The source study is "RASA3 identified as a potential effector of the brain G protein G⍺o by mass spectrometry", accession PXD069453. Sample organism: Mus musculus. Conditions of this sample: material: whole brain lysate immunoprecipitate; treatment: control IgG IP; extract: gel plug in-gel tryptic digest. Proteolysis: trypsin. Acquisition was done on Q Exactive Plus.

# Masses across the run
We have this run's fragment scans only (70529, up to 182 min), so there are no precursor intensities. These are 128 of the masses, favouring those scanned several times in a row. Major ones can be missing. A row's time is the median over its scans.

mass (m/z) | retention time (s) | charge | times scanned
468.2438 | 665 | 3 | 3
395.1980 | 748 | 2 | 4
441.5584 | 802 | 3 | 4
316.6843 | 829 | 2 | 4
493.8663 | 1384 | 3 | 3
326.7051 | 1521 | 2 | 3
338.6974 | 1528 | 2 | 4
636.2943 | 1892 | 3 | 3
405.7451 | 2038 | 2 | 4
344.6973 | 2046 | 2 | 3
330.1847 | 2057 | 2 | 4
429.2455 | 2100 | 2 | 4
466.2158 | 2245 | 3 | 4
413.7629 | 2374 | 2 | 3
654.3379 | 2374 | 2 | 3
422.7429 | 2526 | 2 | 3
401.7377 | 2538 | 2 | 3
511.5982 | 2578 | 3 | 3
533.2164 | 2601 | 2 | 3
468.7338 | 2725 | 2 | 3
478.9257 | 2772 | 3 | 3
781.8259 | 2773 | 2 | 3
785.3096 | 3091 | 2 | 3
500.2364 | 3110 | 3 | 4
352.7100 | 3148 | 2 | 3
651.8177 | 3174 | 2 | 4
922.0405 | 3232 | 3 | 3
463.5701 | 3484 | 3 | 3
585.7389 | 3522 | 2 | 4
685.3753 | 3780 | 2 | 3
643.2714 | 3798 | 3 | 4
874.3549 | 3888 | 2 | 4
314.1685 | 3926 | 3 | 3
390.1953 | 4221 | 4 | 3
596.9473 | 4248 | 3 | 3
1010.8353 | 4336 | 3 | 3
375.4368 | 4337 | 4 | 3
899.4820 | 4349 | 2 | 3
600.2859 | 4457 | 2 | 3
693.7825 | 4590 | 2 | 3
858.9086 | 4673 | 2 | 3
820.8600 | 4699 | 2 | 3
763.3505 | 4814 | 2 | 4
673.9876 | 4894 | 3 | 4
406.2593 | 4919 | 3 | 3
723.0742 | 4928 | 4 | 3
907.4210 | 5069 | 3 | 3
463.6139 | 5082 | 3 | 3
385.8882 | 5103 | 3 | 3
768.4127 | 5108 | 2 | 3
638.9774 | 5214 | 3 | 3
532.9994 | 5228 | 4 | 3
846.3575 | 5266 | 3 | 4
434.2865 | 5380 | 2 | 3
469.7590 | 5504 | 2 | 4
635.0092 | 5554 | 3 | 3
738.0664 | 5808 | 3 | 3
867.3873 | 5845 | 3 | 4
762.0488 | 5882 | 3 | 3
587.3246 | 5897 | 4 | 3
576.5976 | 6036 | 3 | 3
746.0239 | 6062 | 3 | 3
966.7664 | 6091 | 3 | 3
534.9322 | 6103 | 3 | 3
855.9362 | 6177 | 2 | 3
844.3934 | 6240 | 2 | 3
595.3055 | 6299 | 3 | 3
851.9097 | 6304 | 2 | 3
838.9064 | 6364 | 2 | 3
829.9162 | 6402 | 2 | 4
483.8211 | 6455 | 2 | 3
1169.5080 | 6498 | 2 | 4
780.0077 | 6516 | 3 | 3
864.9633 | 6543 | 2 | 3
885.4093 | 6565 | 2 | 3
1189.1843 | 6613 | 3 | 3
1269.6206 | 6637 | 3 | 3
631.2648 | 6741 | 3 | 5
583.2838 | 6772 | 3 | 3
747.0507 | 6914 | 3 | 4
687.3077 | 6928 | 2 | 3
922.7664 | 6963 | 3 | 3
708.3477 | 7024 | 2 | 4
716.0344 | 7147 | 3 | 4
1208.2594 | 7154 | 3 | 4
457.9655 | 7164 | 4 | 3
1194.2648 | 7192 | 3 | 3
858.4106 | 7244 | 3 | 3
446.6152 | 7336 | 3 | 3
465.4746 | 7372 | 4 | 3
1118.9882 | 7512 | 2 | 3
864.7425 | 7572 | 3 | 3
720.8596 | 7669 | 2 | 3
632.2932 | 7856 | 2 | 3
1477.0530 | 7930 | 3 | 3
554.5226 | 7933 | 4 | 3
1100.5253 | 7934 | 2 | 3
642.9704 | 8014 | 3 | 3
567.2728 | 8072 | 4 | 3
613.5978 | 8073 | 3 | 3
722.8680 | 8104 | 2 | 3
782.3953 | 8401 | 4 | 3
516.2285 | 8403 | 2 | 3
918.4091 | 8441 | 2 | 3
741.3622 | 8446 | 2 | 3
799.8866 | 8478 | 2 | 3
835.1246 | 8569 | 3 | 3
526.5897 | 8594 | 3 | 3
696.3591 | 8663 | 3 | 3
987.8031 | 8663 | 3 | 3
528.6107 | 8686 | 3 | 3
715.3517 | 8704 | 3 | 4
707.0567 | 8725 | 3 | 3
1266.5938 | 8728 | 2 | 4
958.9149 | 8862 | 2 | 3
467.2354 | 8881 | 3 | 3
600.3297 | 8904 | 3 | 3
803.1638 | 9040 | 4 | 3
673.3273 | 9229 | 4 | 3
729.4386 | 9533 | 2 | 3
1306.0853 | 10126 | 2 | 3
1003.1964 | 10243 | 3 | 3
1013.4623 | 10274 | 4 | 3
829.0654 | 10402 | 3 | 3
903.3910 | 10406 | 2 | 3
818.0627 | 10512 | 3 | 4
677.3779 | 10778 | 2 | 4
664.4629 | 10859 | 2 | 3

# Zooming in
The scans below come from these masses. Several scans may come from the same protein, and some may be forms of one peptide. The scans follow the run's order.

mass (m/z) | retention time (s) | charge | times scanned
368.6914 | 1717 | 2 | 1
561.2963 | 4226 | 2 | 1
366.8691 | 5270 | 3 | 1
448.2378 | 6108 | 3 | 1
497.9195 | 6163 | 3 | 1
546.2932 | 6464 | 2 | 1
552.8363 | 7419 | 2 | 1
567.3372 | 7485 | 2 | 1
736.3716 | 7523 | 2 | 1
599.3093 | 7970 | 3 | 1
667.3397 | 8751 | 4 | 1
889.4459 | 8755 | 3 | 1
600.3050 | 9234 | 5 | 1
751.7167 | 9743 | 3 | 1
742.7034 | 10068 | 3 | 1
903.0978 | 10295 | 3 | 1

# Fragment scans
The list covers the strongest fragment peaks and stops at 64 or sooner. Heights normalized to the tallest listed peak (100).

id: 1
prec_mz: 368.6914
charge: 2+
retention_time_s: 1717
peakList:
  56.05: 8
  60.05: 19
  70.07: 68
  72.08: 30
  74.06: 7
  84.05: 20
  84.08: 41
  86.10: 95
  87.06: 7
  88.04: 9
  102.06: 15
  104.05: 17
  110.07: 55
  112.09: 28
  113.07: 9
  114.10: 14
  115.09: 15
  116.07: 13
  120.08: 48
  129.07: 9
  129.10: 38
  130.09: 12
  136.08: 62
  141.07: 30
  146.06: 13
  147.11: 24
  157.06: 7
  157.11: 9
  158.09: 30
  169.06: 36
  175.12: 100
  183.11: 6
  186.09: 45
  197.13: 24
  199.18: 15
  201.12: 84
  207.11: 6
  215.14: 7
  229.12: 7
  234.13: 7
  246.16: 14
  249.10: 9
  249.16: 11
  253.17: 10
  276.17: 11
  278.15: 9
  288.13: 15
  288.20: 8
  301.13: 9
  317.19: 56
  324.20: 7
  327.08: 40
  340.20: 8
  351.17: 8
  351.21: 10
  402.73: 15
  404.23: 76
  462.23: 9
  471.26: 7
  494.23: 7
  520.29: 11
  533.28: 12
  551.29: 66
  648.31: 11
Top hit: ANFSAAR (99%)
Annotation: 60.05 is S immonium; 87.06 is N immonium; 112.09 is R-NH3 immonium; 120.08 is F immonium; 157.11 is y1-H2O; 158.09 is a2; 169.06 is b2-NH3; 175.12 is y1; 186.09 is b2; 246.16 is y2; 317.19 is y3; 404.23 is y4; 533.28 is y5-H2O; 551.29 is y5; 648.31 is y6-NH3

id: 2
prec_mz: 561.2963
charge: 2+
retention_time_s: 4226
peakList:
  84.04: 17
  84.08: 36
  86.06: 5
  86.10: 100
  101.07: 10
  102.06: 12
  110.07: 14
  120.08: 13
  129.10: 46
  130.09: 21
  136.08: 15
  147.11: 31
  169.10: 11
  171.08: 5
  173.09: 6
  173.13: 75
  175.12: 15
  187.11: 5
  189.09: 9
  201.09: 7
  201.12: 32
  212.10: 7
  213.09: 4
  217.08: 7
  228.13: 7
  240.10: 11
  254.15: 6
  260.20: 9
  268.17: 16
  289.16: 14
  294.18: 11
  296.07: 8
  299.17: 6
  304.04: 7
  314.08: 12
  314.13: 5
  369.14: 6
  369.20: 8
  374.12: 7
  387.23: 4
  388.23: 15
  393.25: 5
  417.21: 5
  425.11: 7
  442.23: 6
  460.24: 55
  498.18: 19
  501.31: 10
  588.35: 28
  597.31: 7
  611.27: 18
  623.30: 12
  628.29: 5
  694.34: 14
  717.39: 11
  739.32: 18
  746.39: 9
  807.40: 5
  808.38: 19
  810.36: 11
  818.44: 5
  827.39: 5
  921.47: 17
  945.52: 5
Top hit: SILNAYPSEK (99%)
Annotation: 84.04 is E-H2O immonium; 84.08 is K-NH3 immonium; 86.10 is L/I immonium; 102.06 is E immonium; 129.10 is y1-H2O; 130.09 is y1-NH3; 136.08 is Y immonium; 147.11 is y1; 173.13 is a2; 189.09 is int(SE-CO); 201.12 is b2; 217.08 is int(SE); 228.13 is int(LN); 299.17 is int(LNA); 314.13 is int(PSE); 442.23 is y4-H2O; 460.24 is y4; 623.30 is y5; 694.34 is y6; 808.38 is y7; 921.47 is y8

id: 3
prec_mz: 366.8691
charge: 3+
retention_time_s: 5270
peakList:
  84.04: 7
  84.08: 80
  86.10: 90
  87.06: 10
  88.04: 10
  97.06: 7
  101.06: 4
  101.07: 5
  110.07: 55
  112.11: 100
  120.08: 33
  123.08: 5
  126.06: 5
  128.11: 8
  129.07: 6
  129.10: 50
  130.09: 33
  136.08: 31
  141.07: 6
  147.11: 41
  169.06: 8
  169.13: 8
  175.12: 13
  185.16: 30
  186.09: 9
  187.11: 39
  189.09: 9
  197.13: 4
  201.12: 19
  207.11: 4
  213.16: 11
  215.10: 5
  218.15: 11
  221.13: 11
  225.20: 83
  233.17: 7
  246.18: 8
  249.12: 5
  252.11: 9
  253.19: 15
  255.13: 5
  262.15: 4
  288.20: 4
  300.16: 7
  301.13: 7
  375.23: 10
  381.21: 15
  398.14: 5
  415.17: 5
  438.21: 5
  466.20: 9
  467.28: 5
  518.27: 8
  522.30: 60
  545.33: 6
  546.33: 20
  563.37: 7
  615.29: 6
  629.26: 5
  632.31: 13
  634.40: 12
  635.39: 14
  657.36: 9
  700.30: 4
Top hit: SETFAFLKR (60%); alternatively none of these (40%)
Annotation: 84.04 is E-H2O immonium; 84.08 is K-NH3 immonium; 86.10 is L/I immonium; 120.08 is F immonium; 175.12 is y1; 189.09 is a2; 546.33 is y4-NH3; 563.37 is y4; 634.40 is y5

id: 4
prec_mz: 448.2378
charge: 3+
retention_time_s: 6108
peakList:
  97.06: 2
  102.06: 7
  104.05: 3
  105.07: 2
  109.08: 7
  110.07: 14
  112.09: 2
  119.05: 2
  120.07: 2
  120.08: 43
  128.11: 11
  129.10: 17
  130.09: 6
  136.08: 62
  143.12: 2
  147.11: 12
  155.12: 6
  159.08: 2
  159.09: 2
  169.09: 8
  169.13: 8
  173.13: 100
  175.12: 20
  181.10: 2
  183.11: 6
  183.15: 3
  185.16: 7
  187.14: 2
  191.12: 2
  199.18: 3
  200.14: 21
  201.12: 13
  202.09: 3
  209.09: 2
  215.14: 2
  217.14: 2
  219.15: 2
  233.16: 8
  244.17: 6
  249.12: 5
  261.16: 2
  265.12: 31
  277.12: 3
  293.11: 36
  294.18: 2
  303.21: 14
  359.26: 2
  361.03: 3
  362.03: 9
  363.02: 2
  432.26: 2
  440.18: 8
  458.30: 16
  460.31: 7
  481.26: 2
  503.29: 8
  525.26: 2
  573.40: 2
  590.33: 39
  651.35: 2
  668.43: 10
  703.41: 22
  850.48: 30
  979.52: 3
Top hit: SIYEFLSAEKR (99%)
Annotation: 102.06 is E immonium; 112.09 is R-NH3 immonium; 120.08 is F immonium; 136.08 is Y immonium; 159.08 is int(SA); 173.13 is a2; 175.12 is y1; 183.11 is b2-H2O; 201.12 is b2; 233.16 is int(FL-CO); 249.12 is int(EF-CO); 261.16 is int(FL); 265.12 is int(YE-CO); 277.12 is int(EF); 293.11 is int(YE); 303.21 is y2; 432.26 is y3; 440.18 is int(YEF); 481.26 is y8-H2O²⁺; 503.29 is y4; 590.33 is y5; 703.41 is y6; 850.48 is y7; 979.52 is y8

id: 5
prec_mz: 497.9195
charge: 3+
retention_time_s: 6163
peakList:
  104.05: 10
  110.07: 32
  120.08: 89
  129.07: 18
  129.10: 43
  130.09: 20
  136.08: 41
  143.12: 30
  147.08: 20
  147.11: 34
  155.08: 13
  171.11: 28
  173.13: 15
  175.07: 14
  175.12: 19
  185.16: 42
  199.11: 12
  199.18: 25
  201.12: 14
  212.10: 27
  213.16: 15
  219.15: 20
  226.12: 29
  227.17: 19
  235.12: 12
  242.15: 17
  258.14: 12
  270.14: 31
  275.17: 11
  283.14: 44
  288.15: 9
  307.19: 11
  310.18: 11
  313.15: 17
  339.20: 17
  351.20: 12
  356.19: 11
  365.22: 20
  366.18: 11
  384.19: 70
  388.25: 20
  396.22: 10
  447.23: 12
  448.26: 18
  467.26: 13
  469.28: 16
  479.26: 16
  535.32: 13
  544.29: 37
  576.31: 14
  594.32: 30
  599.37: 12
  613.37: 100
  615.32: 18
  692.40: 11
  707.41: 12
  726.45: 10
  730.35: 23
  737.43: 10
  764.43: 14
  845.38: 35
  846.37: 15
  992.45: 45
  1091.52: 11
Top hit: SSILVFDDAPHYK (99%)
Annotation: 110.07 is H immonium; 120.08 is F immonium; 129.10 is y1-H2O; 130.09 is y1-NH3; 136.08 is Y immonium; 147.08 is a2; 147.11 is y1; 175.07 is b2; 270.14 is b3-H2O; 288.15 is b3; 310.18 is y2; 447.23 is y3; 544.29 is y4; 730.35 is y6; 845.38 is y7; 992.45 is y8; 1091.52 is y9

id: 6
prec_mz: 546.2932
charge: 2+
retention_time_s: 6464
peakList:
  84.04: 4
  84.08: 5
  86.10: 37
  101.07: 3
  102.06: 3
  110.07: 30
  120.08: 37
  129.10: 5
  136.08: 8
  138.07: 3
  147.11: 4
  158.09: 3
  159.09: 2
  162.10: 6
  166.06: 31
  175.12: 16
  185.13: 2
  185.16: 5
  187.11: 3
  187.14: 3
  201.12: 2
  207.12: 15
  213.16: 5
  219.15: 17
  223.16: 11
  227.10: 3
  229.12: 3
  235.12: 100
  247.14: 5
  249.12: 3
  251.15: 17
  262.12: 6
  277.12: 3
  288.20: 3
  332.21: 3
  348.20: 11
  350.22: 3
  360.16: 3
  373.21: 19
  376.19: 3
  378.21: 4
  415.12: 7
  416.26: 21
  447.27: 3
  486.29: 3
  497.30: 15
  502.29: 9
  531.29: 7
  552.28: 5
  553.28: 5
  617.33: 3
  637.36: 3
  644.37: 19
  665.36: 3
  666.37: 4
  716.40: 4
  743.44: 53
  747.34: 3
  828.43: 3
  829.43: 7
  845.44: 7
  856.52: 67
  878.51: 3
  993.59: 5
Top hit: VFEVMLPEK (99%)
Annotation: 84.04 is E-H2O immonium; 84.08 is K-NH3 immonium; 86.10 is L/I immonium; 102.06 is E immonium; 120.08 is F immonium; 129.10 is y1-H2O; 147.11 is y1; 219.15 is a2; 247.14 is b2; 373.21 is y3; 376.19 is b3; 486.29 is y4; 617.33 is y5; 716.40 is y6; 845.44 is y7

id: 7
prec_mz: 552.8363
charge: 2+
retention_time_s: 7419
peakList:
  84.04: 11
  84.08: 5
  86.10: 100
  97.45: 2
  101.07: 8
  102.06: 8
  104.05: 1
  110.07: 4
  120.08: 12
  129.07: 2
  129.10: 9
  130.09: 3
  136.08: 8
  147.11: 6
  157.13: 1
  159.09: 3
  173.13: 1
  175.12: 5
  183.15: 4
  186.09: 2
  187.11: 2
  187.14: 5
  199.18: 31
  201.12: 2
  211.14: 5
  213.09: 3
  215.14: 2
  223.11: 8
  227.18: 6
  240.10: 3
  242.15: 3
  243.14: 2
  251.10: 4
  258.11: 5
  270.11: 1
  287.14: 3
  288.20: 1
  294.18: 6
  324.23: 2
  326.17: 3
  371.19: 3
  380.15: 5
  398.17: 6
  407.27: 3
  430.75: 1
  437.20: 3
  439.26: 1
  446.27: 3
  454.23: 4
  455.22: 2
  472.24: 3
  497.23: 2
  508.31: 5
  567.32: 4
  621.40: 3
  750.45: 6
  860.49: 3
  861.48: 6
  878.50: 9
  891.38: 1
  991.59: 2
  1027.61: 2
Top hit: IIQELTIFK (99%)
Annotation: 84.04 is E-H2O immonium; 84.08 is K-NH3 immonium; 86.10 is L/I immonium; 101.07 is Q immonium; 102.06 is E immonium; 120.08 is F immonium; 129.10 is y1-H2O; 130.09 is y1-NH3; 147.11 is y1; 187.14 is int(LT-CO); 199.18 is a2; 215.14 is int(LT); 227.18 is b2; 240.10 is int(QE-H2O); 242.15 is int(IQ); 243.14 is int(EL); 258.11 is int(QE); 294.18 is y2; 371.19 is int(IQE); 407.27 is y3; 430.75 is y7-H2O²⁺; 472.24 is int(QELT); 508.31 is y4; 621.40 is y5; 750.45 is y6; 860.49 is y7-H2O; 861.48 is y7-NH3; 878.50 is y7; 991.59 is y8

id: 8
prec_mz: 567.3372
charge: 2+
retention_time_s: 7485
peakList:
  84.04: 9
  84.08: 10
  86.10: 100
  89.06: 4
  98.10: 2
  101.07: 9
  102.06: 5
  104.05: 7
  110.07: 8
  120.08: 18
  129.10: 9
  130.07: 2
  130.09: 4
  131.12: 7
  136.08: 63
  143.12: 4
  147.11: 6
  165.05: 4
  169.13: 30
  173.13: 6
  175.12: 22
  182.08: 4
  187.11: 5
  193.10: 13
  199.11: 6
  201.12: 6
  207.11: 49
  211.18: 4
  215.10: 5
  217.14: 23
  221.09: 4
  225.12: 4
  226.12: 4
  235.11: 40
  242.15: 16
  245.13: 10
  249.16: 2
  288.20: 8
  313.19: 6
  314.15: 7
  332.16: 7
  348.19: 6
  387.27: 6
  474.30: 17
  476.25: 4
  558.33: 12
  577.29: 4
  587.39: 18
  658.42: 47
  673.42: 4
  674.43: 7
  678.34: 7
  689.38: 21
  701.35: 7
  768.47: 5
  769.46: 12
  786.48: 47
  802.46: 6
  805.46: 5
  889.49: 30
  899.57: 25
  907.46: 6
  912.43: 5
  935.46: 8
Top hit: AYLQALSVLR (99%)
Annotation: 84.04 is Q-NH3 immonium; 86.10 is L/I immonium; 101.07 is Q immonium; 136.08 is Y immonium; 173.13 is int(LS-CO); 175.12 is y1; 187.11 is int(SV); 201.12 is int(LS); 207.11 is a2; 235.11 is b2; 242.15 is int(LQ); 288.20 is y2; 313.19 is int(LQA); 348.19 is b3; 387.27 is y3; 474.30 is y4; 476.25 is b4; 558.33 is prec-H2O²⁺; 587.39 is y5; 658.42 is y6; 768.47 is y7-H2O; 769.46 is y7-NH3; 786.48 is y7; 899.57 is y8

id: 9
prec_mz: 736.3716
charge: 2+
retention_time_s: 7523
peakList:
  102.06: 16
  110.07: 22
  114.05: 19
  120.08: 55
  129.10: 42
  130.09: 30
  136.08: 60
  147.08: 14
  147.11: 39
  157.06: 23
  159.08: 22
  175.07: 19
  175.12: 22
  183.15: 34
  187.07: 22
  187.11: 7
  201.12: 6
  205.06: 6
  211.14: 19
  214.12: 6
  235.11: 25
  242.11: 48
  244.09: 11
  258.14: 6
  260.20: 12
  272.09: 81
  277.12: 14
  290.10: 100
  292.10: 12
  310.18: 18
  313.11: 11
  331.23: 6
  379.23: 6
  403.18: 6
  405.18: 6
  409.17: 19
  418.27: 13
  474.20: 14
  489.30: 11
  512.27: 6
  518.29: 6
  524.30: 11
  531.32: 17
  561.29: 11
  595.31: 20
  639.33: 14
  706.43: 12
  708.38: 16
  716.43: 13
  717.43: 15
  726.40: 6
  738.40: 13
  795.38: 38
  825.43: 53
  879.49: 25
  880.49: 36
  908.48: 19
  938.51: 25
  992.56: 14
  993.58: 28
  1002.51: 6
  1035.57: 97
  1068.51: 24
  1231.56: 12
Top hit: SSDFPLSVDTIYK (99%)
Annotation: 120.08 is F immonium; 129.10 is y1-H2O; 130.09 is y1-NH3; 136.08 is Y immonium; 147.08 is a2; 147.11 is y1; 157.06 is b2-H2O; 175.07 is b2; 183.15 is int(PL-CO); 187.11 is int(SV); 201.12 is int(LS); 211.14 is int(PL); 272.09 is b3-H2O; 290.10 is b3; 310.18 is y2; 403.18 is int(SVDT); 512.27 is int(PLSVD); 518.29 is y9²⁺; 524.30 is y4; 639.33 is y5; 738.40 is y6; 825.43 is y7; 938.51 is y8; 1035.57 is y9

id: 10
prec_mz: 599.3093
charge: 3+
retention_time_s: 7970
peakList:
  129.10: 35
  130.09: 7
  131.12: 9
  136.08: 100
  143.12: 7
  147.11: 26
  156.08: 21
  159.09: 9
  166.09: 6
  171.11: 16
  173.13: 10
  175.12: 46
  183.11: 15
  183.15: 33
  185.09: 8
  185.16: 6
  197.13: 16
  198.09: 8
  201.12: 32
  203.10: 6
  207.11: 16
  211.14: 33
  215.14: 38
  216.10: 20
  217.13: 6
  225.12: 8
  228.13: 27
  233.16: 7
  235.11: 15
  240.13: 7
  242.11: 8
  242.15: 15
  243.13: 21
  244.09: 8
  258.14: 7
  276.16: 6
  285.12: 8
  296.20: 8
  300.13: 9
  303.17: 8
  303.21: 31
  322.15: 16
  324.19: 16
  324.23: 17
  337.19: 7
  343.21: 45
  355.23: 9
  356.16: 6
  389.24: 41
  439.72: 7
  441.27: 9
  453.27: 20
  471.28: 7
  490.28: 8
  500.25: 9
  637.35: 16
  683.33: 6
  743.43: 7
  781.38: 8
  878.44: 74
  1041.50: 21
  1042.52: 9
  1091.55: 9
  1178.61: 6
Top hit: ELVVQWYPFSEDKR (85%); alternatively none of these (15%)
Annotation: 136.08 is Y immonium; 159.09 is W immonium; 175.12 is y1; 215.14 is a2; 225.12 is b2-H2O; 243.13 is b2; 303.21 is y2; 324.19 is b3-H2O; 439.72 is y7²⁺; 441.27 is b4; 781.38 is y6; 878.44 is y7; 1041.50 is y8

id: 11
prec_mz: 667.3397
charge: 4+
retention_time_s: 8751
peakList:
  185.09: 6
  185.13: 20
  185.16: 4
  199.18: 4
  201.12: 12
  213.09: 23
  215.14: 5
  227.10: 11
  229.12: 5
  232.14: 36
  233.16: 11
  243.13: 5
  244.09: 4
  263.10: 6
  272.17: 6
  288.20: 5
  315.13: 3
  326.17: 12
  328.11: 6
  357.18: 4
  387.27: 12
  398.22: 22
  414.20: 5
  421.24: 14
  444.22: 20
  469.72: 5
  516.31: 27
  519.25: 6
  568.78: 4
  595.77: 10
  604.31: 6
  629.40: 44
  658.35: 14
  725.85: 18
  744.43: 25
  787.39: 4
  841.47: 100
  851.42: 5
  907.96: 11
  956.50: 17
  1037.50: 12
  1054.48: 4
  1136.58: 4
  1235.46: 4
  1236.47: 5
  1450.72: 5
Top hit: FIHMSQGHVVAAGDLFDPDIEVLR (99%)
Annotation: 185.09 is int(DP-CO); 201.12 is int(DL-CO); 213.09 is int(DP); 215.14 is int(IE-CO); 229.12 is int(DL); 233.16 is a2; 243.13 is int(IE); 244.09 is int(AGD); 263.10 is int(FD); 288.20 is y2; 315.13 is int(AAGD); 326.17 is int(PDI); 328.11 is int(DPD); 357.18 is int(AGDL); 387.27 is y3; 398.22 is b3; 421.24 is y7²⁺; 469.72 is b8²⁺; 516.31 is y4; 519.25 is b9²⁺; 568.78 is b10²⁺; 604.31 is b11²⁺; 629.40 is y5; 725.85 is b14²⁺; 744.43 is y6; 841.47 is y7; 956.50 is y8; 1037.50 is b9; 1136.58 is b10

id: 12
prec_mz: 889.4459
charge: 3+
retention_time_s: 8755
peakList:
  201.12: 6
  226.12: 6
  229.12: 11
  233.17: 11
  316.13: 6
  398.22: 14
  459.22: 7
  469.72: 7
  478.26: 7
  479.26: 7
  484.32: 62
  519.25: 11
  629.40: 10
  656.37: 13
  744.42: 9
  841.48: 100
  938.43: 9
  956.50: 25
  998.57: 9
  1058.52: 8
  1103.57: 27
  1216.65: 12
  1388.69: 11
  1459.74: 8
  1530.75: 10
The same neutral mass as scan 11, at another charge and at about the same time. Recurring here: scan 11's b3, b8²⁺, b9²⁺, y5, y6, y7 and y8.
Top hit: FIHMSQGHVVAAGDLFDPDIEVLR (90%)
Annotation: 201.12 is int(DL-CO); 229.12 is int(DL); 233.17 is a2; 398.22 is b3; 469.72 is b8²⁺; 519.25 is b9²⁺; 629.40 is y5; 744.42 is y6; 841.48 is y7; 938.43 is b8; 956.50 is y8; 1103.57 is y9; 1216.65 is y10; 1388.69 is y12; 1459.74 is y13

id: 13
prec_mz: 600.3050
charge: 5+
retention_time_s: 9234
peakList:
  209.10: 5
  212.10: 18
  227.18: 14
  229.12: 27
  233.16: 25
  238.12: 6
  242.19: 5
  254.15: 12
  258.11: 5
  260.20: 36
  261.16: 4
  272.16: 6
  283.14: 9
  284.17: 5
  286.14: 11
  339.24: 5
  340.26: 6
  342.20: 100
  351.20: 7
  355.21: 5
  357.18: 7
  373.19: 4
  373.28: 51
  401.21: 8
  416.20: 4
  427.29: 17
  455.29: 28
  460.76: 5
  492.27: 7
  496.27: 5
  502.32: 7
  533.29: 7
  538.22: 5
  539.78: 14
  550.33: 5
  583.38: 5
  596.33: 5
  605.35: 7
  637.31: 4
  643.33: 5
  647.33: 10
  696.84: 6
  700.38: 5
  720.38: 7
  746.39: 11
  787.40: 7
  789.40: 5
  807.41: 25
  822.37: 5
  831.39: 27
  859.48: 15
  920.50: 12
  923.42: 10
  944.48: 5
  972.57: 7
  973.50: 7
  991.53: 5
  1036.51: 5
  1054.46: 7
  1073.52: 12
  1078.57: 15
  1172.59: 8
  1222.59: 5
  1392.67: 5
Top hit: unknown

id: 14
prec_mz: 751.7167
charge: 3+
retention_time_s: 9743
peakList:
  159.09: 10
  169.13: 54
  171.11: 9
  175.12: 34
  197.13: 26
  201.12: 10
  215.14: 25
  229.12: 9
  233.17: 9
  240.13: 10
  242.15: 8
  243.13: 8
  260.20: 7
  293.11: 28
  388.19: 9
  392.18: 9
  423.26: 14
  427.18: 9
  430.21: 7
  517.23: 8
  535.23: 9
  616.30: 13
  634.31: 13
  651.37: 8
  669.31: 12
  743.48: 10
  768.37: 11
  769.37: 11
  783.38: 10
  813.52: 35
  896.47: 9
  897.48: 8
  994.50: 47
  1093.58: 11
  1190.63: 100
Top hit: ELYEVLGC(cam)VPVDDLEVYLK (99%)
Annotation: 169.13 is int(VP-CO); 171.11 is int(LG); 197.13 is int(VP); 201.12 is int(EV-CO); 215.14 is a2; 229.12 is int(EV); 243.13 is b2; 260.20 is y2; 293.11 is int(YE); 388.19 is b3-H2O; 392.18 is int(YEV); 423.26 is y3; 427.18 is int(PVDD); 430.21 is int(VLGC(cam)); 517.23 is b4-H2O; 535.23 is b4; 616.30 is b5-H2O; 634.31 is b5; 651.37 is y5; 669.31 is int(PVDDLE); 994.50 is y8; 1093.58 is y9; 1190.63 is y10

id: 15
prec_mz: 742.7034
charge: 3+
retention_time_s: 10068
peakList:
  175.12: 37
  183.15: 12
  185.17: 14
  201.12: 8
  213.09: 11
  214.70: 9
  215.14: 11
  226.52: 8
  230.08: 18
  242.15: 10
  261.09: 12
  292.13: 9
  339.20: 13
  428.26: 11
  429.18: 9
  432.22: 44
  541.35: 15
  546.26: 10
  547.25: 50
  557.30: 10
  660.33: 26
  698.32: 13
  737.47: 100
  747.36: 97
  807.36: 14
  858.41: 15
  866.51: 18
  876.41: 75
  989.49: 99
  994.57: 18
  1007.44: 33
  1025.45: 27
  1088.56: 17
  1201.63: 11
Top hit: QSFTVEDFALVLESIDQER (99%)
Annotation: 175.12 is y1; 201.12 is int(TV); 432.22 is y3; 546.26 is b5-NH3; 547.25 is y4; 660.33 is y5; 747.36 is y6; 807.36 is b7; 876.41 is y7; 989.49 is y8; 1007.44 is b9-H2O; 1025.45 is b9; 1088.56 is y9; 1201.63 is y10

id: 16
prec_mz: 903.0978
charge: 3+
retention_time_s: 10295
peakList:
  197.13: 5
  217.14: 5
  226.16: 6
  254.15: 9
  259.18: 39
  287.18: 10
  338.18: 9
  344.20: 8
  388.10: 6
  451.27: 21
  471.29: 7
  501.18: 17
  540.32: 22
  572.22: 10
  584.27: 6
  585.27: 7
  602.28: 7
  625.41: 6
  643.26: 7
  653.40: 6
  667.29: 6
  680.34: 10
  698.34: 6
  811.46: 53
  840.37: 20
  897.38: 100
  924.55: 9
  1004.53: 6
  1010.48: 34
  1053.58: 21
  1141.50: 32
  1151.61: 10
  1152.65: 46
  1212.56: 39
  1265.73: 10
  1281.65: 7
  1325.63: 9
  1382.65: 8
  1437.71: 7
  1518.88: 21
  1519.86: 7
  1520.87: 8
Top hit: SATDNLISDTSYLIAMLGC(cam)NDIYR at M+1 (90%)
Annotation: 338.18 is y2; 451.27 is y3; 584.27 is b6-H2O; 602.28 is b6; 680.34 is y5; 698.34 is b7-NH3; 840.37 is y6; 897.38 is y7; 1010.48 is y8; 1141.50 is y9; 1212.56 is y10; 1325.63 is y11

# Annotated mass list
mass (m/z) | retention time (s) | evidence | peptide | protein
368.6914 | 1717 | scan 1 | ANFSAAR | Sacs
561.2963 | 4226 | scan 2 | SILNAYPSEK | Sacs
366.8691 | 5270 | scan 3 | SETFAFLKR (uncertain) | Sacs, if the peptide is right
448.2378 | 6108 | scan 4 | SIYEFLSAEKR | Sacs
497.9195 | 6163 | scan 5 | SSILVFDDAPHYK | Sacs
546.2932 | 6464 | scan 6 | VFEVMLPEK | Sacs
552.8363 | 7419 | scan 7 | IIQELTIFK | Sacs
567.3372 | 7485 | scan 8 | AYLQALSVLR | Sacs
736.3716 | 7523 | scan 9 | SSDFPLSVDTIYK | Sacs
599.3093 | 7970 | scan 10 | ELVVQWYPFSEDKR | Sacs
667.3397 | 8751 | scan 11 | FIHMSQGHVVAAGDLFDPDIEVLR | Sacs
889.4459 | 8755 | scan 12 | FIHMSQGHVVAAGDLFDPDIEVLR | Sacs
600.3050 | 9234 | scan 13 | unknown | -
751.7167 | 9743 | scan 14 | ELYEVLGC(cam)VPVDDLEVYLK | Sacs
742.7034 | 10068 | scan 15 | QSFTVEDFALVLESIDQER | Sacs
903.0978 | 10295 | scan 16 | SATDNLISDTSYLIAMLGC(cam)NDIYR at M+1 | Sacs

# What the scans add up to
- Scans 1, 2, 4, 5, 6, 7, 8, 9, 10, 11, 12, 14, 15 and 16: 13 peptides of Sacsin (Sacs, Q9JLC8). These scans cover residues 520-532, 761-774, 922-930, 1041-1064, 1922-1931, 2395-2413, 2536-2545, 3463-3481, 3549-3557, 3777-3787, 3921-3933, 4110-4133 and 4459-4465 of its 4582 residues. Scan 3 may belong here too.